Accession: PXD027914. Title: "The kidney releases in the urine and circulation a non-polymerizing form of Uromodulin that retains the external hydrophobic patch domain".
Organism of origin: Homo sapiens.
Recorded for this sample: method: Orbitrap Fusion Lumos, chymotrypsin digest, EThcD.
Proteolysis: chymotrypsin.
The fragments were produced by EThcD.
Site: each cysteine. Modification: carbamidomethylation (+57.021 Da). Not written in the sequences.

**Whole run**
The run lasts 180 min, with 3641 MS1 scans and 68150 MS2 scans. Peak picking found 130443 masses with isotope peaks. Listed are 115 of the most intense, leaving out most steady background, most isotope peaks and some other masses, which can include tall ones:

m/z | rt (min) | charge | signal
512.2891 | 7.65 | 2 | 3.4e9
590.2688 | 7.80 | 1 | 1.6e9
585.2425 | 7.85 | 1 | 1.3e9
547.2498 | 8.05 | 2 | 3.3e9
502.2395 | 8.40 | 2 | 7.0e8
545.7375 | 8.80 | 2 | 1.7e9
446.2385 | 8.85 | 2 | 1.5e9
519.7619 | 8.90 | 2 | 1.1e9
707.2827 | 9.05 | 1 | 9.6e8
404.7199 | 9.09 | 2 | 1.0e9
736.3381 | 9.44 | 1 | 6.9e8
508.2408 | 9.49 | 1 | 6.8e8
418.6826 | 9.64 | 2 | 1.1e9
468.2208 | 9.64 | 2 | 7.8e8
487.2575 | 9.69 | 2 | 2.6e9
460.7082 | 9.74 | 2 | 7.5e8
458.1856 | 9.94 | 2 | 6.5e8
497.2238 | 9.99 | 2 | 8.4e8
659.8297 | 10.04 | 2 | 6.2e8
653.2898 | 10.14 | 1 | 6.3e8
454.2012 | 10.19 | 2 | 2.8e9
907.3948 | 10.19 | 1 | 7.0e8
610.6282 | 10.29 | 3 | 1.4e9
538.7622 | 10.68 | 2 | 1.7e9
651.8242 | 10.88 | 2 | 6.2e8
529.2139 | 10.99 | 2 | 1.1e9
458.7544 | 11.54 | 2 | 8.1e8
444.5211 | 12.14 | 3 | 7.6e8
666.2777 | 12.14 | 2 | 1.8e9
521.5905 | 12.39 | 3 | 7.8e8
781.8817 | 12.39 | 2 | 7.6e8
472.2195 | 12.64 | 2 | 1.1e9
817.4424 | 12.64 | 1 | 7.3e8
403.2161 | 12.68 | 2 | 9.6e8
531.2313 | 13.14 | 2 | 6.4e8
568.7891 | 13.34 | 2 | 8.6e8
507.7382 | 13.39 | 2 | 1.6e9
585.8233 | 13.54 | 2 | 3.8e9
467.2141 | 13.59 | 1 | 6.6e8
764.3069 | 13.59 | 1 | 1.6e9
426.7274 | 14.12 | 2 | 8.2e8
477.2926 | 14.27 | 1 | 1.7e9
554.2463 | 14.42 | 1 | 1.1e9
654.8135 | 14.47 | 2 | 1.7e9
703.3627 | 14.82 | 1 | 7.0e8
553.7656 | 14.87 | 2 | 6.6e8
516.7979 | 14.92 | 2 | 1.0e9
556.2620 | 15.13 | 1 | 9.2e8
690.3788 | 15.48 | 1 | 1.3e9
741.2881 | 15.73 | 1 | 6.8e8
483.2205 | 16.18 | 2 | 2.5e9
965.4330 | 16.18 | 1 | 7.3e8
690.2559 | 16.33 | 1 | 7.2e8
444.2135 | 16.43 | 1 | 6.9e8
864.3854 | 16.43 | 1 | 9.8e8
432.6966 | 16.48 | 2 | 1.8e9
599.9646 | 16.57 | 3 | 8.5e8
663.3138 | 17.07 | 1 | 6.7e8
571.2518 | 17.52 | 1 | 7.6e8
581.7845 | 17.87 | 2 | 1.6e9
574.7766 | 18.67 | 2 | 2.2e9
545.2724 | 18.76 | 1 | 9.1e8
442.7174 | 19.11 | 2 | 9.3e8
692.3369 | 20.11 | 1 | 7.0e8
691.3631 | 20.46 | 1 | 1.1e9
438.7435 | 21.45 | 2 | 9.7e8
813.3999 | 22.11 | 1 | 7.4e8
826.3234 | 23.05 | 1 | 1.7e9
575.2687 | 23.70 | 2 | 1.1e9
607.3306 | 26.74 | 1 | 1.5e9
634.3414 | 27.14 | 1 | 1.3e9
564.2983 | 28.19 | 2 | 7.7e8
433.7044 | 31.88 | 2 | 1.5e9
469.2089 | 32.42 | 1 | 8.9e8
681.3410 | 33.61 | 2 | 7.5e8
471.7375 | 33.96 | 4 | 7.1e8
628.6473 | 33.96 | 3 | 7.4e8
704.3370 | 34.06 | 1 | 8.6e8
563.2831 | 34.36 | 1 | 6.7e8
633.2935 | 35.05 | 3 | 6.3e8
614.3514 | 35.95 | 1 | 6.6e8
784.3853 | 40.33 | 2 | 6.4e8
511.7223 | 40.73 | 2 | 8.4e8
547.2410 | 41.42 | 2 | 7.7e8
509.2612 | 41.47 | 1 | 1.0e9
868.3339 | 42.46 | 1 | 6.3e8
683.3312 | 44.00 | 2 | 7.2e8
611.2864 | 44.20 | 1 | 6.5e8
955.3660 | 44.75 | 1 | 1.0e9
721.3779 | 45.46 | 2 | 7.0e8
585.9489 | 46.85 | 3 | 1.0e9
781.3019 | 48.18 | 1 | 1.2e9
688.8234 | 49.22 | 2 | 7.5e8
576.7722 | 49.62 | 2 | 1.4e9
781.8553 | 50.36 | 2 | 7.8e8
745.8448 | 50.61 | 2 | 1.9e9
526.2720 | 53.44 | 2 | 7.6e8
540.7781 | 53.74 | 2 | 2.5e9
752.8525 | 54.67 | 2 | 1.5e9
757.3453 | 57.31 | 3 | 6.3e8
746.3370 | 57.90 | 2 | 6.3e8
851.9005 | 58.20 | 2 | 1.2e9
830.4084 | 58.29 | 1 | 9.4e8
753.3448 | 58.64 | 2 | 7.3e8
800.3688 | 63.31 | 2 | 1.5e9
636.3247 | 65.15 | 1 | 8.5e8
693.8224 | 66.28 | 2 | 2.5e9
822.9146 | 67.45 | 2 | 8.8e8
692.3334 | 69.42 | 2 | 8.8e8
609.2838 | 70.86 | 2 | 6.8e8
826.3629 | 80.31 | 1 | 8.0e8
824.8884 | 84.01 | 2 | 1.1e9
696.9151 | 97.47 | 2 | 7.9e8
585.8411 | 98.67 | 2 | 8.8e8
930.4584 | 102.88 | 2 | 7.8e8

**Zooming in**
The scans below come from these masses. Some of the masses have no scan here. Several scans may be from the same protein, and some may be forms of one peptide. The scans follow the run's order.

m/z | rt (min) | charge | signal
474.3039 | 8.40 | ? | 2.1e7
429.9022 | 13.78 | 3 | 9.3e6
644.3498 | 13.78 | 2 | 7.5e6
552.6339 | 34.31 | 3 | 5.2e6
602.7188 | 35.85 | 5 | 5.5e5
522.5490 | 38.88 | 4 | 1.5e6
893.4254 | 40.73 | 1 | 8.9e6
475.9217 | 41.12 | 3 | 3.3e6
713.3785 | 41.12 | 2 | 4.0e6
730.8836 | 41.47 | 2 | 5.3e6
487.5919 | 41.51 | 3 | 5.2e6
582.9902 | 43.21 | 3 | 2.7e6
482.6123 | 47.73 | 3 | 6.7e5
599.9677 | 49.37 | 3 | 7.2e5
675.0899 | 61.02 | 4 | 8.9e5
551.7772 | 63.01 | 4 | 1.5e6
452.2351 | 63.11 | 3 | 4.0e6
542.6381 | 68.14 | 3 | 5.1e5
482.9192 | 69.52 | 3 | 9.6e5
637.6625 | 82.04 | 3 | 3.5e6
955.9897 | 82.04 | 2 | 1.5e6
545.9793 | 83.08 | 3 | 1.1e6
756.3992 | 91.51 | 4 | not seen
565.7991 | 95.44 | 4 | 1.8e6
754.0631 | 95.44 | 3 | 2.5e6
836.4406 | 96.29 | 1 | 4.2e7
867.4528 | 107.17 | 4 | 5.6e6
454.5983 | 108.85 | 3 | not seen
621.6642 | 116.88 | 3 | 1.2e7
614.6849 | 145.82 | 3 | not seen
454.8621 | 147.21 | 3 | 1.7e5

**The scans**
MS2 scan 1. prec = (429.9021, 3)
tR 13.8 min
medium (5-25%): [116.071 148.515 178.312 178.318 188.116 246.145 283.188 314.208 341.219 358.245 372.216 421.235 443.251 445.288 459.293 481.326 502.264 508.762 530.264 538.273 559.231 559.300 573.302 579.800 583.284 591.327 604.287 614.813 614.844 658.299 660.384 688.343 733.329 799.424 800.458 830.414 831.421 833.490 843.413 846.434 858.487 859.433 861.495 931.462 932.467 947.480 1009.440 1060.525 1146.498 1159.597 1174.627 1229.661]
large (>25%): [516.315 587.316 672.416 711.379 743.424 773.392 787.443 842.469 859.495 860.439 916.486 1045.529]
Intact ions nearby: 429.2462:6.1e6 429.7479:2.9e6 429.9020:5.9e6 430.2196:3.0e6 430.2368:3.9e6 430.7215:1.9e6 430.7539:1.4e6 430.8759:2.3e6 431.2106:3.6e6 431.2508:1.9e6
Sequence: LVQTGRDEEKL, almost certain, 99%
Peaks accounted for: c10^2 at 587.32; c9 at 1045.53; c6 at 672.42; c7 at 787.44; z6 at 773.39; c5 at 516.32; c8 at 916.49; y9^2 at 538.27; z4 at 502.26; z7+H at 831.42; z8+H at 932.47; c4 at 459.29; z8 at 931.46; y7 at 846.43; z7 at 830.41; z9^2 at 530.26; z9+H at 1060.53; y8 at 947.48; b3 at 341.22; c3 at 358.25; y3-NH3 at 372.22; z10+H at 1159.60; z10^2 at 579.80

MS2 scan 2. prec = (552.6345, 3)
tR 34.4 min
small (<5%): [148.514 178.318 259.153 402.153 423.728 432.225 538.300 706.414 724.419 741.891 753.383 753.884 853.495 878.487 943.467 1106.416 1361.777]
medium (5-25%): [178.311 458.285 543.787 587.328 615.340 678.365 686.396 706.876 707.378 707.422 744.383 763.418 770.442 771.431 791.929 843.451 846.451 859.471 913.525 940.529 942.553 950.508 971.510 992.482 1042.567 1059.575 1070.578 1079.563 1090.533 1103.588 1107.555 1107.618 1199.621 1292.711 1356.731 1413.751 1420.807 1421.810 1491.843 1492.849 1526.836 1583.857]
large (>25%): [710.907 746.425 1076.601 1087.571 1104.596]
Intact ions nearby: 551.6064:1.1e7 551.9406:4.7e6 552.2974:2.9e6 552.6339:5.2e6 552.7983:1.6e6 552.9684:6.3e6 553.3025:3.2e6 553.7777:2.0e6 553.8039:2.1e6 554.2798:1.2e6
Sequence: GGLGREVQVEHIKAY, almost certain, 99%
Peaks accounted for: c14^2 at 746.43; c13^2 at 710.91; z13^2 at 763.42; c5 at 458.29; c7 at 686.40; z8 at 971.51; z13+H at 1526.84; c6 at 587.33; z10 at 1199.62; z12^2+i at 707.38; z11^2 at 678.37; z7 at 843.45; z11+H at 1356.73; c12 at 1292.71; z9 at 1070.58; z14^2 at 791.93; c13+i at 1421.81; c10 at 1042.57; z12^2 at 706.88; z14+H at 1583.86; c9 at 913.53; z12+H at 1413.75; c13 at 1420.81; z5 at 615.34; z6 at 744.38; y13^2 at 771.43; y7 at 859.47; c14 at 1491.84; b9-H2O at 878.49

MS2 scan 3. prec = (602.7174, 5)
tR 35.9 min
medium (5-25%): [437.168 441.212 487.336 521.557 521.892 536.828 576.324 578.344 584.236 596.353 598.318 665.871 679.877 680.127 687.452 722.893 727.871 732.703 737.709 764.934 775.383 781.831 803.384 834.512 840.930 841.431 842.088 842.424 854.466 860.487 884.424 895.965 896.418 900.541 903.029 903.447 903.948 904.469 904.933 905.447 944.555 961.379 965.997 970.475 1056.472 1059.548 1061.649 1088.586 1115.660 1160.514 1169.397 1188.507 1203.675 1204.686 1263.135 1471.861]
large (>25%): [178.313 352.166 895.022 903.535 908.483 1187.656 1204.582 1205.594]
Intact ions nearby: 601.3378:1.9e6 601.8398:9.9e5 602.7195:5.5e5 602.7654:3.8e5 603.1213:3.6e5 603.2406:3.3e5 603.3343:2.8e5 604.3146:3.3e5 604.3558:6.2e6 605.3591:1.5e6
Sequence: RIISSIEQKEENKGGEDKLKM[Oxidation]IREY, highly likely, 90%
Peaks accounted for: c16^2 at 908.48; y12^2 at 727.87; z21^3+i at 842.42; c4 at 487.34; y18^3 at 737.71; z15^2 at 905.45; z9^2 at 598.32; z14^2+i at 841.43; c11^2 at 665.87; z21^3 at 842.09; c9^2 at 536.83; c12^2 at 722.89; z14^2 at 840.93; z19^3 at 775.38; c6 at 687.45; c8 at 944.56; c17^2 at 966.00

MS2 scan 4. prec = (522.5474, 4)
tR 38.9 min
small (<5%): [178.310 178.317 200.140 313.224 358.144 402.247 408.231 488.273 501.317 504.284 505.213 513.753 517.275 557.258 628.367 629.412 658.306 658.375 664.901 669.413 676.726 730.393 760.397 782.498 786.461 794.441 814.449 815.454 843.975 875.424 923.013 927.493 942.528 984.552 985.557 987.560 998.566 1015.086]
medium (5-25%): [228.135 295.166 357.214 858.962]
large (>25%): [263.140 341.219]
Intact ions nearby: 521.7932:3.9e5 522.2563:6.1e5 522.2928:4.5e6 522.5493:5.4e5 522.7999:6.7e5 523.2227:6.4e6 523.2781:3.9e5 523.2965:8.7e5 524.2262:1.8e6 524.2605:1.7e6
Sequence: DLRDDKDTIEKLKEKKL, highly likely, 90%
Peaks accounted for: c14^2 at 858.96; c15^2 at 923.01; c13^2 at 794.44; c16^3 at 658.38; c6 at 760.40; z14^2 at 843.98; z13^2 at 786.46; c3 at 402.25; c4 at 517.28; z11^2 at 664.90; c12^2 at 730.39; z4 at 501.32; z5 at 629.41; c7 at 875.42

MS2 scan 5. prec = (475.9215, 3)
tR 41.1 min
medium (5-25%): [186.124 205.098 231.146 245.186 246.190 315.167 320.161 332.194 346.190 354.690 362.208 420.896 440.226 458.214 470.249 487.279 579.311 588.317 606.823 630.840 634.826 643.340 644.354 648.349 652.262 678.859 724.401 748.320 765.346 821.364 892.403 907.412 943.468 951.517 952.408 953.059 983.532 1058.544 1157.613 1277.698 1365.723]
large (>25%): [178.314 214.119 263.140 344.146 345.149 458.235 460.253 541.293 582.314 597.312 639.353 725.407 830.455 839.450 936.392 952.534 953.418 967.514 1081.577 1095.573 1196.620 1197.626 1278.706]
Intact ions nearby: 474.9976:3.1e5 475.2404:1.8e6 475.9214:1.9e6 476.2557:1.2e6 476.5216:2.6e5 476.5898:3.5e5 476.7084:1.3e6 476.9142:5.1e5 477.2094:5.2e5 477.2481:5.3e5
Sequence: NVTQHKNIEVPF, almost certain, 99%
Peaks accounted for: c5 at 597.31; z7 at 830.46; c11^2 at 639.35; c8 at 952.53; z8 at 967.51; z9 at 1095.57; c9 at 1081.58; c6 at 725.41; b10^2 at 582.31; c9^2 at 541.29; c4 at 460.25; y2 at 263.14; c7 at 839.45; b2 at 214.12; z10+H at 1197.63; z10 at 1196.62; a2 at 186.12; c3 at 332.19; z5 at 588.32; y8 at 983.53; b6^2 at 354.69; z3 at 346.19; c6-H at 724.40; z11^2 at 648.35; y10^2 at 606.82; b11^2 at 630.84; c11 at 1277.70; y3 at 362.21; parent-NH3^3 at 470.25; c2 at 231.15; b3 at 315.17

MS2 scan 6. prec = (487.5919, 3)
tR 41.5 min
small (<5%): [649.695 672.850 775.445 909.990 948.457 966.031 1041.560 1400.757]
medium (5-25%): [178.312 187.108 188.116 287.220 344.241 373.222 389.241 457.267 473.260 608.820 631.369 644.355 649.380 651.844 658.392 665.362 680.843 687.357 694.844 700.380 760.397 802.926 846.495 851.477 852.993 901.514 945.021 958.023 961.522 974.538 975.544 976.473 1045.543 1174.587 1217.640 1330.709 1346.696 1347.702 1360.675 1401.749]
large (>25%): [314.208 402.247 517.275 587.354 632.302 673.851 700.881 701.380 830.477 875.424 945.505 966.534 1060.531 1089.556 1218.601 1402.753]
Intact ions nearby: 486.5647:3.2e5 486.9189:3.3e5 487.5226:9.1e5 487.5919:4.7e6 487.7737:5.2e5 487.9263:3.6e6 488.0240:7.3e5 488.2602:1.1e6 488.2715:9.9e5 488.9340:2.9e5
Relative to scan 4, the neutral mass is about 626.41 Da lighter. Shared peaks include scan 4's c3, c4, c6 and c7. Moved by the same mass, divided by the ion's charge: that scan's z13^2 to 473.26 (z8^2 here).
Sequence: DLRDDKDTIEKL, almost certain, 99%
Peaks accounted for: y6-NH3 at 701.38; c4 at 517.28; c9 at 1089.56; c11^2 at 673.85; z8 at 945.51; c5 at 632.30; z7 at 830.48; c10 at 1218.60; c7 at 875.42; c3 at 402.25; z9 at 1060.53; z5 at 587.35; c6 at 760.40; z10^2 at 608.82; z3 at 373.22; c8 at 976.47; z11^2 at 665.36; z10+H at 1217.64; y8 at 961.52; z8^2 at 473.26; y3 at 389.24; c11 at 1346.70; y7 at 846.50

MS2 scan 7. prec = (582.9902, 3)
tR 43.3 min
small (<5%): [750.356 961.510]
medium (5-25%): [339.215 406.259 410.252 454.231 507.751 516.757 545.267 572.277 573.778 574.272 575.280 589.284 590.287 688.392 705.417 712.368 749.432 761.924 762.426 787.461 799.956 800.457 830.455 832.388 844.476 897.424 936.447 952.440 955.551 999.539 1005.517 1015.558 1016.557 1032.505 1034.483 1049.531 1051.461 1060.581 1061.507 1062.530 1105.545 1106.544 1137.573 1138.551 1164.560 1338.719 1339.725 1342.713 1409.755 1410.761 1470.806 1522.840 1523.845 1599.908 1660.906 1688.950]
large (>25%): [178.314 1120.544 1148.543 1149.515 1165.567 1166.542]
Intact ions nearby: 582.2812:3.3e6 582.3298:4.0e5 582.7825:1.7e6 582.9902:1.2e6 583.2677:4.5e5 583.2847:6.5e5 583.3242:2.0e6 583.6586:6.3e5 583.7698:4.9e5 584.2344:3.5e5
Sequence: AHLAEPLDPVQPGKKF, almost certain, 99%
Peaks accounted for: c13 at 1342.71; z13+H at 1410.76; c15^2+i at 800.46; z12+H at 1339.73; z3 at 406.26; z12 at 1338.72; c15^2 at 799.96; c7 at 749.43; c10 at 1060.58; z13 at 1409.76; c4 at 410.25; z15^2 at 830.46; z14+H at 1523.85; z6 at 688.39; c3 at 339.22; z14^2+i at 762.43; z14^2 at 761.92; z15+H at 1660.91; z14 at 1522.84; c14 at 1470.81; z9 at 999.54; z7 at 787.46; y9 at 1015.56; c9 at 961.51

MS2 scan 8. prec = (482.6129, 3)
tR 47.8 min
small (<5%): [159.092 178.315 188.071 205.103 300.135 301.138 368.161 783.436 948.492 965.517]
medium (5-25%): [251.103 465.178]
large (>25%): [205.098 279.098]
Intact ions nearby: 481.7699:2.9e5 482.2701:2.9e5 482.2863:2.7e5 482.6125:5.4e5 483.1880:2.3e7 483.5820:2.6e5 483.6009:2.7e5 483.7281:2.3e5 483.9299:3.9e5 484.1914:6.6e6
Sequence: VGKASLAETDKITL, about even, 60%
Peaks accounted for: none made

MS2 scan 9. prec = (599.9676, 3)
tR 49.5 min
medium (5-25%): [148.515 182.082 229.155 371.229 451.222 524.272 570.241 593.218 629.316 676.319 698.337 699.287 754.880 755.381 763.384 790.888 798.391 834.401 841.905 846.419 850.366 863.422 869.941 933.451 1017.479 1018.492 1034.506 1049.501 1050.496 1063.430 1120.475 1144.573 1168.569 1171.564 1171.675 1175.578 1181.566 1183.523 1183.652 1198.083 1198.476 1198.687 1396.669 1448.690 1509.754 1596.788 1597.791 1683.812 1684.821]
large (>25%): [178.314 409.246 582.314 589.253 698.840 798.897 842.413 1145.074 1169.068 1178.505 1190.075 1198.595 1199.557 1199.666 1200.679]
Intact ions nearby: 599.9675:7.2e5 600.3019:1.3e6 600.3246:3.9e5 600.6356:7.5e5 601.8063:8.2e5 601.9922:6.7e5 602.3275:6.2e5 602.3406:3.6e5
Sequence: VHPKTSIEDQDELSSL, highly likely, 90%
Peaks accounted for: c15^2 at 842.41; c14^2 at 798.90; c12^2 at 698.84; c13^2 at 755.38; c12 at 1396.67; c15+i at 1684.82; z15^2 at 841.91; c14+i at 1597.79; c15 at 1683.81; c14 at 1596.79; c13 at 1509.75; z13 at 1448.69

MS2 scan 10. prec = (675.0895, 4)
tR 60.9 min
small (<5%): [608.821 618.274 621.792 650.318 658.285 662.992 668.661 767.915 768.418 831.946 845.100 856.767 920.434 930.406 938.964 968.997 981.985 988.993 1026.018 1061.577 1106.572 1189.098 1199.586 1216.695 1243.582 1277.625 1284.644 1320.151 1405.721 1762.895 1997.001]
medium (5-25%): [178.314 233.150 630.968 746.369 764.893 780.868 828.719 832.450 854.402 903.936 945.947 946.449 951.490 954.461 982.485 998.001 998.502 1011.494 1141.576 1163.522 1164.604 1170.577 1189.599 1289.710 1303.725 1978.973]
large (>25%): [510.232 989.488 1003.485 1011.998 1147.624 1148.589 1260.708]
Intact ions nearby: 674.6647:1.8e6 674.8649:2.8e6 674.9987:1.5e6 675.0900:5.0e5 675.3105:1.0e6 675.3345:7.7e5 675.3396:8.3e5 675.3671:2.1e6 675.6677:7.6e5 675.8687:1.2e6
Sequence: NLGDSVTTDHISPAGNIARNSPAARY, highly likely, 90%
Peaks accounted for: z19^2+i at 998.50; z19^2 at 998.00; c11 at 1170.58; z15^2 at 764.89; z22^2 at 1141.58; c24^2+i at 1189.60; c9 at 920.43; c19^2 at 969.00; c20^2 at 1026.02; z11^2 at 608.82; c25^3 at 845.10; c24^2 at 1189.10

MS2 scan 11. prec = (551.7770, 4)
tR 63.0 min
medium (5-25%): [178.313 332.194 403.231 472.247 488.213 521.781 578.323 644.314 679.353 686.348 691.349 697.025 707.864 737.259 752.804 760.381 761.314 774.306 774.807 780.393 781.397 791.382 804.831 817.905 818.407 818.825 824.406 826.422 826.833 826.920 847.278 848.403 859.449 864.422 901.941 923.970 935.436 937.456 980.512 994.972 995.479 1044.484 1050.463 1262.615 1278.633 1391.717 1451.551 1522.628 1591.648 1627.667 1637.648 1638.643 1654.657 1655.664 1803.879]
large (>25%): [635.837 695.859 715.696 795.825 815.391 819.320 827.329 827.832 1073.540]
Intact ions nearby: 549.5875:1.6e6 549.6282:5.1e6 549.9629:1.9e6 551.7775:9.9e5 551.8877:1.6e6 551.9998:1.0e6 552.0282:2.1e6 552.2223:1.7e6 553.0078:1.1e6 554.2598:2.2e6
Sequence: no peptide assigned

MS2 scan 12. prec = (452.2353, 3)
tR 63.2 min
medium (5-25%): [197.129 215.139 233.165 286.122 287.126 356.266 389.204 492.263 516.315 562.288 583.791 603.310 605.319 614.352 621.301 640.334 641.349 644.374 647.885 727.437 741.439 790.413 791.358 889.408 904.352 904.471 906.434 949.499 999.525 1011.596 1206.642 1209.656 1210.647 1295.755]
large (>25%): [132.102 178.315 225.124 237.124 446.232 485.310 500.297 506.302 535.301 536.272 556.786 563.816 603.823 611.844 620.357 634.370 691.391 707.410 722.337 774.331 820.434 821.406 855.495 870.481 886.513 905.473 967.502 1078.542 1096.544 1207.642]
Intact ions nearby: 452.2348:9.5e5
Sequence: ELEFEGVKEKF, almost certain, 99%
Peaks accounted for: c10^2 at 603.82; c9 at 1078.54; z7 at 820.43; c6 at 722.34; z5 at 634.37; c4 at 536.27; internal VKEK at 485.31; z9 at 1096.54; z6 at 691.39; y6 at 707.41; y10-H2O at 1207.64; c7 at 821.41; z4 at 535.30; z8 at 967.50; b2-H2O at 225.12; parent-H2O^3 at 446.23; y9^2 at 556.79; c8 at 949.50; y8^2 at 492.26; z10^2 at 605.32; c3 at 389.20; a2 at 215.14; c10 at 1206.64

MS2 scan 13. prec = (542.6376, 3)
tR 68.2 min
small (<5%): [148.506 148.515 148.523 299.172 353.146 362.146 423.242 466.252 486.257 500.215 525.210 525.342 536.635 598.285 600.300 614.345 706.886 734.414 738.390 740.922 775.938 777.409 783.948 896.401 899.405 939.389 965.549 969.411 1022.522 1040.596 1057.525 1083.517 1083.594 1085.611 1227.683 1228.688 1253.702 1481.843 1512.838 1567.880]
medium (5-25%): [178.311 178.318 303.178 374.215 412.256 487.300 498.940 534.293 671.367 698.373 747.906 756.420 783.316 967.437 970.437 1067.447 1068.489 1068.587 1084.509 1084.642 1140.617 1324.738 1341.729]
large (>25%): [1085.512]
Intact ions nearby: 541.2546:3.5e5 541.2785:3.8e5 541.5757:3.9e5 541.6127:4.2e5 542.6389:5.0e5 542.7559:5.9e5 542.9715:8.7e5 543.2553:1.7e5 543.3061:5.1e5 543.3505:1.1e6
Sequence: ERALRDLEVQNAVL, almost certain, 99%
Peaks accounted for: b13^2 at 747.91; c11^2 at 671.37; c13^2 at 756.42; c11 at 1341.73; c2 at 303.18; z12 at 1324.74; b12^2 at 698.37; c4 at 487.30; z10 at 1140.62; c3 at 374.22; z11 at 1253.70; c10^2 at 614.35; c10+i at 1228.69; c10 at 1227.68; z13^2 at 740.92; parent-H2O^3 at 536.64; c12^2 at 706.89; z13+H at 1481.84

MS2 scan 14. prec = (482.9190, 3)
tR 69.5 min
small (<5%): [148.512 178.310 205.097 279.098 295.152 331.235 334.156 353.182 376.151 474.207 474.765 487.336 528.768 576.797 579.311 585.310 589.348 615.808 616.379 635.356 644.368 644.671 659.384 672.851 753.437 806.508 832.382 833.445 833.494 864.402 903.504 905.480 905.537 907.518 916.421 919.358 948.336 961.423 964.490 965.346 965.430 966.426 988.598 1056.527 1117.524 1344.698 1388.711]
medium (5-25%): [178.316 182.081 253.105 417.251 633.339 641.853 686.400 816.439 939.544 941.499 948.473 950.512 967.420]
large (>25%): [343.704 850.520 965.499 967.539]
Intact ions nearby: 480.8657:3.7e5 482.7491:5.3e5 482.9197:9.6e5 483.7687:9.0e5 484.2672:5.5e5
Sequence: SIIREHMGDILY, highly likely, 90%
Peaks accounted for: b11^2 at 633.34; c11^2 at 641.85; c8 at 941.50; y1 at 182.08; z8 at 961.42; c4 at 487.34; c9^2 at 528.77; z9 at 1117.52; c5 at 616.38; c9 at 1056.53; c10^2 at 585.31; b10^2 at 576.80; z7 at 832.38; z10^2 at 615.81; z11+H at 1344.70; c3 at 331.24; c6 at 753.44

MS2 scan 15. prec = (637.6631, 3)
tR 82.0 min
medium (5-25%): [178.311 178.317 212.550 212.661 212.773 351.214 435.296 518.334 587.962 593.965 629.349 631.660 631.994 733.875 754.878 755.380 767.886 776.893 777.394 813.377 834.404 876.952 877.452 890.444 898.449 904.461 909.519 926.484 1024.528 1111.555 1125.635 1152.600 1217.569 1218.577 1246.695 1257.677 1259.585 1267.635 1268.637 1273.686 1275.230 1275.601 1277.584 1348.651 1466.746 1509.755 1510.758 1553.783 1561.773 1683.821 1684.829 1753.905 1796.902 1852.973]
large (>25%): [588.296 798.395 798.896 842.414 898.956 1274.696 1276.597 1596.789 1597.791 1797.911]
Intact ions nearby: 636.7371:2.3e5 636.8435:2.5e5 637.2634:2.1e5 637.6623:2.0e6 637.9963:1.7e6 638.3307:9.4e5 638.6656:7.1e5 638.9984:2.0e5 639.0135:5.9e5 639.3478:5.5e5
Compared with scan 9, this peptide measures about 113.09 Da heavier. Shared peaks include that scan's c13, c13^2, c14, c14^2, c15 and c15^2. Shifted by that mass, divided by the ion's charge: scan 9's z13 to 1561.77 (z14 here), z15^2 to 898.45 (z16^2 here).
Sequence: VHPKTSIEDQDELSSLL, almost certain, 99%
Peaks accounted for: c16^2 at 898.96; c14^2 at 798.90; c15^2 at 842.41; c14+i at 1597.79; c14 at 1596.79; b16^2 at 890.44; c16 at 1796.90; y12 at 1348.65; c13^2 at 755.38; z16^2 at 898.45; z14 at 1561.77; parent-H2O^3+i at 631.99; c11+i at 1268.64; c8 at 909.52; c11 at 1267.64; c10 at 1152.60; c13+i at 1510.76; c3 at 351.21; c13 at 1509.76; parent-H2O^3 at 631.66; c15 at 1683.82; y8 at 904.46

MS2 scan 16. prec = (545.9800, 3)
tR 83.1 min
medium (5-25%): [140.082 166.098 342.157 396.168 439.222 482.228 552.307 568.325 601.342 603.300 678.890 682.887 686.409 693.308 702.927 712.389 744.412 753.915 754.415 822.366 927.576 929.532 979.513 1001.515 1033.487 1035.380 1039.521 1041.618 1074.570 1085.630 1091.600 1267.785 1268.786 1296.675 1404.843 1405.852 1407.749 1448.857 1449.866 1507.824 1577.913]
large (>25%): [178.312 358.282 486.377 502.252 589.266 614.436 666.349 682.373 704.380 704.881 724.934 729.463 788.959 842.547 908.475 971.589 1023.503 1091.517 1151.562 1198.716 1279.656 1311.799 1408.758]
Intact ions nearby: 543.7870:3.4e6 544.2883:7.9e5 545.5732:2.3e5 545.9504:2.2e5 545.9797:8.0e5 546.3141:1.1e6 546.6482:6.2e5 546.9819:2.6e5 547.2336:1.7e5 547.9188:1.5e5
Sequence: LVKKQDIENILHW, almost certain, 99%
Peaks accounted for: c8 at 971.59; c4 at 486.38; z9 at 1151.56; c5 at 614.44; c12^2 at 724.93; z5 at 666.35; z8 at 1023.50; z10 at 1279.66; c3 at 358.28; c6 at 729.46; z7 at 908.48; c7 at 842.55; c11 at 1311.80; c10 at 1198.72; z11+H at 1408.76; z11^2+i at 704.88; z11^2 at 704.38; y5 at 682.37; c9 at 1085.63; y2 at 342.16; y8 at 1039.52; z4 at 552.31; z3 at 439.22; z12^2+i at 754.42; z12^2 at 753.92; c12 at 1448.86; z12+H at 1507.82; y11^2 at 712.39; z11 at 1407.75; y4 at 568.33

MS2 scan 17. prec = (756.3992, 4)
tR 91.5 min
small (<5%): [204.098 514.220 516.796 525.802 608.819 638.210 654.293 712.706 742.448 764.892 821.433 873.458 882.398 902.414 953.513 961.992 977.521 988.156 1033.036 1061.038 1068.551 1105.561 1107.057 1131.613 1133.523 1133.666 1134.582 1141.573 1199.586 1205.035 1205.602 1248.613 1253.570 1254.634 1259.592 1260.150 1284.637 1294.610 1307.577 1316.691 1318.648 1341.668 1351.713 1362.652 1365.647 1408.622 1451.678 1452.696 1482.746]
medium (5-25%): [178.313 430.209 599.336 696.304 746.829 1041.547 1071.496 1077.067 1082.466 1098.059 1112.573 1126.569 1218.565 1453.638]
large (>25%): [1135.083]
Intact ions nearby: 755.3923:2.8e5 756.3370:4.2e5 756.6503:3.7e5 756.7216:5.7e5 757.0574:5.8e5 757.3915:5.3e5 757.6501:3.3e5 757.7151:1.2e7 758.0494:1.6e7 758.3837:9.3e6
Relative to scan 10, this peptide measures about 325.24 Da heavier. Shared peaks include scan 10's z11^2, z15^2 and z22^2. Moved by the same mass, divided by the ion's charge: scan 10's c19^2 to 1131.61 (c22^2 here), c24^2 to 1351.71 (c27^2 here), c25^3 to 953.51 (c28^3 here).
Sequence: VLLNLGDSVTTDHISPAGNIARNSPAARY, highly likely, 90%
Peaks accounted for: z21^2 at 1098.06; z15^2 at 764.89; c27^2 at 1351.71; c22^2 at 1131.61; c7 at 742.45; z11^2 at 608.82; c28^3 at 953.51; z22^2 at 1141.57; z16^2 at 821.43

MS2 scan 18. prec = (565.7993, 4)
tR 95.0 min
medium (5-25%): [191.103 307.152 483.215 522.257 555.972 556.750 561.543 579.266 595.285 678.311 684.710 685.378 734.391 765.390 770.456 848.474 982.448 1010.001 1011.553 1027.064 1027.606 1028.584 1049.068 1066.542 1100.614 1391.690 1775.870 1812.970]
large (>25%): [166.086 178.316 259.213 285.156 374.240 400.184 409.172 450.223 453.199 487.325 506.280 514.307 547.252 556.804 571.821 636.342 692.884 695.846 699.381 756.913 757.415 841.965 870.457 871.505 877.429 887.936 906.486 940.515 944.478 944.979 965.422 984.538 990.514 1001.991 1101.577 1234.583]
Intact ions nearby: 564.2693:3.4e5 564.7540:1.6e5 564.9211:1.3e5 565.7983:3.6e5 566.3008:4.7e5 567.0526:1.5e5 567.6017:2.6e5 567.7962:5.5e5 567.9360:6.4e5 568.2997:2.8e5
Sequence: LKDIWPTRDEIQAVERQY, almost certain, 99%
Peaks accounted for: c17^3 at 699.38; c8^2 at 514.31; z16^2 at 1001.99; z14^2 at 887.94; c16^2 at 984.54; z10 at 1234.58; c10^2 at 636.34; c15^2 at 906.49; c4 at 487.33; z11^2 at 695.85; z8 at 990.51; z15^2+i at 944.98; c7 at 871.51; c12^2+i at 757.42; z7 at 877.43; c2 at 259.21; c11^2 at 692.88; c12^2 at 756.91; c9^2 at 571.82; z15^2 at 944.48; c14^2 at 841.97; c3 at 374.24; z3 at 450.22; z14+H at 1775.87; y16^2 at 1010.00; c8 at 1027.61; c6 at 770.46; b14^3 at 555.97; z4 at 579.27; y6 at 765.39; y4 at 595.29; z11+H at 1391.69; parent-NH3^4 at 561.54

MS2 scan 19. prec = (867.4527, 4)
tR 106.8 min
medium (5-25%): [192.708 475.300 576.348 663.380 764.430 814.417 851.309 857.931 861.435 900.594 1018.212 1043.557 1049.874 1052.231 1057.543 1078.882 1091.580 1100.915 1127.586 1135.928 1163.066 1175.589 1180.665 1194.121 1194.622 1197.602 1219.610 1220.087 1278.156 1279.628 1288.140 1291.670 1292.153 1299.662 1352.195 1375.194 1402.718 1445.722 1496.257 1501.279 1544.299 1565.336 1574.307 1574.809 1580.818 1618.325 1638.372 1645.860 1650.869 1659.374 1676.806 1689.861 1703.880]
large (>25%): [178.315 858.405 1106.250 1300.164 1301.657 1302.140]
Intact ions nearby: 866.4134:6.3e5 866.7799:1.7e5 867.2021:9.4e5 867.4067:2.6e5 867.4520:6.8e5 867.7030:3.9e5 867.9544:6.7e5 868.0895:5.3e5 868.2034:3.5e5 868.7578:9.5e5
Sequence: unassigned

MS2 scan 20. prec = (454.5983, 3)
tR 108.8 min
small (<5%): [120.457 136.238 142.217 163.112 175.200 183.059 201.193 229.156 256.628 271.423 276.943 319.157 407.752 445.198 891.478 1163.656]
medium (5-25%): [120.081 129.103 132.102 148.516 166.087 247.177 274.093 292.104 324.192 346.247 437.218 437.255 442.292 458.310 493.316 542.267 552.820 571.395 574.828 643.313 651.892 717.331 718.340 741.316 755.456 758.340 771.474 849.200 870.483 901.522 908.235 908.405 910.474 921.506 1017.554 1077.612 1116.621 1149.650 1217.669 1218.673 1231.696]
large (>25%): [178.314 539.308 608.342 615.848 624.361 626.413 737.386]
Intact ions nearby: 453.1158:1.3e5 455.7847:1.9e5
Sequence: KTVFDEAIRAVL, almost certain, 99%
Peaks accounted for: c5 at 608.34; c11^2 at 624.36; b11^2 at 615.85; c9^2 at 539.31; c6 at 737.39; z6 at 626.41; z7 at 755.46; z8 at 870.48; z10 at 1116.62; z4 at 442.29; c10^2 at 574.83; c4 at 493.32; c9 at 1077.61; c8 at 921.51; z11+H at 1218.67; c2 at 247.18; y1 at 132.10; z11 at 1217.67; y4 at 458.31; F immonium at 120.08; z9 at 1017.55; y5 at 571.40; y7 at 771.47; c3 at 346.25

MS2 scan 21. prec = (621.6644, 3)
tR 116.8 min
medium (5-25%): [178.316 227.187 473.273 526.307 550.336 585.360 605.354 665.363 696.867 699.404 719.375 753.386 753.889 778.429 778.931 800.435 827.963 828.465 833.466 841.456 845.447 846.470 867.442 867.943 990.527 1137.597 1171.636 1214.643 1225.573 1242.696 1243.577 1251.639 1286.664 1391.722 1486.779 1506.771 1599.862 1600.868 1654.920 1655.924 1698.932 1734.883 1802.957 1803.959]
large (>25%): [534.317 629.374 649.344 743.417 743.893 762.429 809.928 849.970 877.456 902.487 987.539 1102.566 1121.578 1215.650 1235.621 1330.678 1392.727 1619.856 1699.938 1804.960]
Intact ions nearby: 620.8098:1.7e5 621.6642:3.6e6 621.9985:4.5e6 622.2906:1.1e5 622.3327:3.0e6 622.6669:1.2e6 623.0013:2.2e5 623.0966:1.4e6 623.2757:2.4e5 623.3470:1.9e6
Sequence: LMICLMIGMAHVLVVY, about even, 55% / LMICLMIGMAHVVLVY, less likely, 5%
These differ by one swap of neighbours.
Fragments explained for the first candidate: c15^2 at 849.97; y14^2 at 809.93; c14^2 at 800.44; z15^2+i at 867.94; y13^2+i at 753.89; z15+H at 1734.88; z15^2 at 867.44; y13^2 at 753.39; z12^2 at 665.36; b15^2 at 841.46; c15 at 1698.93; c14+i at 1600.87; c14 at 1599.86

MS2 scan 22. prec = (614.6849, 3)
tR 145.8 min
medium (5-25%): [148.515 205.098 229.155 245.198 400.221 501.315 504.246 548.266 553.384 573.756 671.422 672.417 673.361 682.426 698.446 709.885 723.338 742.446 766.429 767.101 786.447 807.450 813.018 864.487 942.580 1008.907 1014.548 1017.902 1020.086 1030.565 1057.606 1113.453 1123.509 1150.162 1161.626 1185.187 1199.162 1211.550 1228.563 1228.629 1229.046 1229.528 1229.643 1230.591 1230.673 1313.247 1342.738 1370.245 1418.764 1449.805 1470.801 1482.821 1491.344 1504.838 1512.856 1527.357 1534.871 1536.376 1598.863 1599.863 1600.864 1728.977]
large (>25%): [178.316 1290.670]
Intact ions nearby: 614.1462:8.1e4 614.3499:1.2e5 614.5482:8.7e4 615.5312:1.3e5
Sequence: VKAGQAVDDFIEKLVPL, almost certain, 99%
Peaks accounted for: c12 at 1290.67; b15^2 at 807.45; c16^2 at 864.49; c8 at 786.45; z9 at 1057.61; z5 at 553.38; z8 at 942.58; y2 at 229.16; z12 at 1342.74; z15+H+i at 1600.86; c11 at 1161.63; z15+H at 1599.86; c14^2 at 766.43; z15 at 1598.86; c7 at 671.42; c5 at 501.32; z6 at 682.43; z13 at 1470.80; c13^2 at 709.89; c2 at 245.20; c13 at 1418.76; y6 at 698.45

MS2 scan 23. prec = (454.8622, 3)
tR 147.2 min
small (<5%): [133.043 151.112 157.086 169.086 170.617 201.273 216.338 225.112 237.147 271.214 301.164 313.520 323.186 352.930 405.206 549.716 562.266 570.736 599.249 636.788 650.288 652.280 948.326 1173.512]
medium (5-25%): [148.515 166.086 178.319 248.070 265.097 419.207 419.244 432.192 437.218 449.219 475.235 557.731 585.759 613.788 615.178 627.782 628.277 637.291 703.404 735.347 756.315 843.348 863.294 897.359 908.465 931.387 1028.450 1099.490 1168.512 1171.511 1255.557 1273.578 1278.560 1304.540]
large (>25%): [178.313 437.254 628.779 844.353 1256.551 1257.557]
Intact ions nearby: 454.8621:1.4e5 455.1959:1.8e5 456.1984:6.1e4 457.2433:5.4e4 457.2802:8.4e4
Sequence: no peptide assigned

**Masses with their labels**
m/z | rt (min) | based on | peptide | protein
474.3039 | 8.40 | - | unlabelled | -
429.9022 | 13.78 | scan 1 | LVQTGRDEEKL | ACO1
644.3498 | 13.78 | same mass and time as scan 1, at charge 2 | LVQTGRDEEKL | ACO1
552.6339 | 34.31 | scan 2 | GGLGREVQVEHIKAY | CMBL
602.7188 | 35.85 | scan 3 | RIISSIEQKEENKGGEDKLKM[Oxidation]IREY | YWHAE
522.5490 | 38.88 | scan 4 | DLRDDKDTIEKLKEKKL | RAC1 (or a close relative)
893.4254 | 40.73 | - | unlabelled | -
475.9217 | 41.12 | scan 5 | NVTQHKNIEVPF | ACO1
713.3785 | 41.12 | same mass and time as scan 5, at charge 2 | NVTQHKNIEVPF | ACO1
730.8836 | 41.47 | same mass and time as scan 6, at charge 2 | DLRDDKDTIEKL | RAC1 (or a close relative)
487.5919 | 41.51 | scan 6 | DLRDDKDTIEKL | RAC1 (or a close relative)
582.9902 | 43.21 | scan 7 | AHLAEPLDPVQPGKKF | ACO1
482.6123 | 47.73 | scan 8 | VGKASLAETDKITL (uncertain) | ATP6V1A, if the peptide is right
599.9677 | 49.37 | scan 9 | VHPKTSIEDQDELSSL | EIF6
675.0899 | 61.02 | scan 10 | NLGDSVTTDHISPAGNIARNSPAARY | ACO1
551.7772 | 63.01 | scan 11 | unlabelled | -
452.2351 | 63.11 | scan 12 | ELEFEGVKEKF | ATP6V1A
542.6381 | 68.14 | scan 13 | ERALRDLEVQNAVL | ABHD14A
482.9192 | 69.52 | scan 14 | SIIREHMGDILY | ATP6V1A
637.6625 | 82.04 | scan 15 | VHPKTSIEDQDELSSLL | EIF6
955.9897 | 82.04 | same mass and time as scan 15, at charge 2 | VHPKTSIEDQDELSSLL | EIF6
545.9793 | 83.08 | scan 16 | LVKKQDIENILHW | ACO1
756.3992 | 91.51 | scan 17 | VLLNLGDSVTTDHISPAGNIARNSPAARY | ACO1
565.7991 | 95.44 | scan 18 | LKDIWPTRDEIQAVERQY | ACO1
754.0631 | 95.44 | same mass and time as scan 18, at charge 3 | LKDIWPTRDEIQAVERQY | ACO1
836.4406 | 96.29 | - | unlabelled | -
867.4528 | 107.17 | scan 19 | unlabelled | -
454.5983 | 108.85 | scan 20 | KTVFDEAIRAVL | RAC1 (or a close relative)
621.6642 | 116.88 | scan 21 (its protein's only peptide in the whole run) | LMICLMIGMAHVLVVY (uncertain) | ANO9, if the peptide is right (rests on one peptide)
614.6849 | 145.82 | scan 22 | VKAGQAVDDFIEKLVPL | PGD
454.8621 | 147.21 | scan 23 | unlabelled | -

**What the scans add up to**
- Scans 1, 5, 7, 10, 16, 17 and 18: 7 peptides of Cytoplasmic aconitate hydratase (ACO1, P21399). These scans cover residues 6-21, 54-78, 320-330, 586-603 and 667-695 of its 889 residues.
- Scans 4, 6 and 20: 3 peptides of Ras-related C3 botulinum toxin substrate 1 (RAC1, P63000). These scans cover residues 118-134 and 166-177 of its 192 residues. Each could also come from a close relative.
- Scans 9 and 15: 2 peptides of Eukaryotic translation initiation factor 6 (EIF6, P56537). These scans cover residues 161-177 of its 245 residues.
- Scans 12 and 14: 2 peptides of V-type proton ATPase catalytic subunit A (ATP6V1A, P38606). These scans cover residues 193-203 and 568-579 of its 617 residues. Scan 8 may belong here too.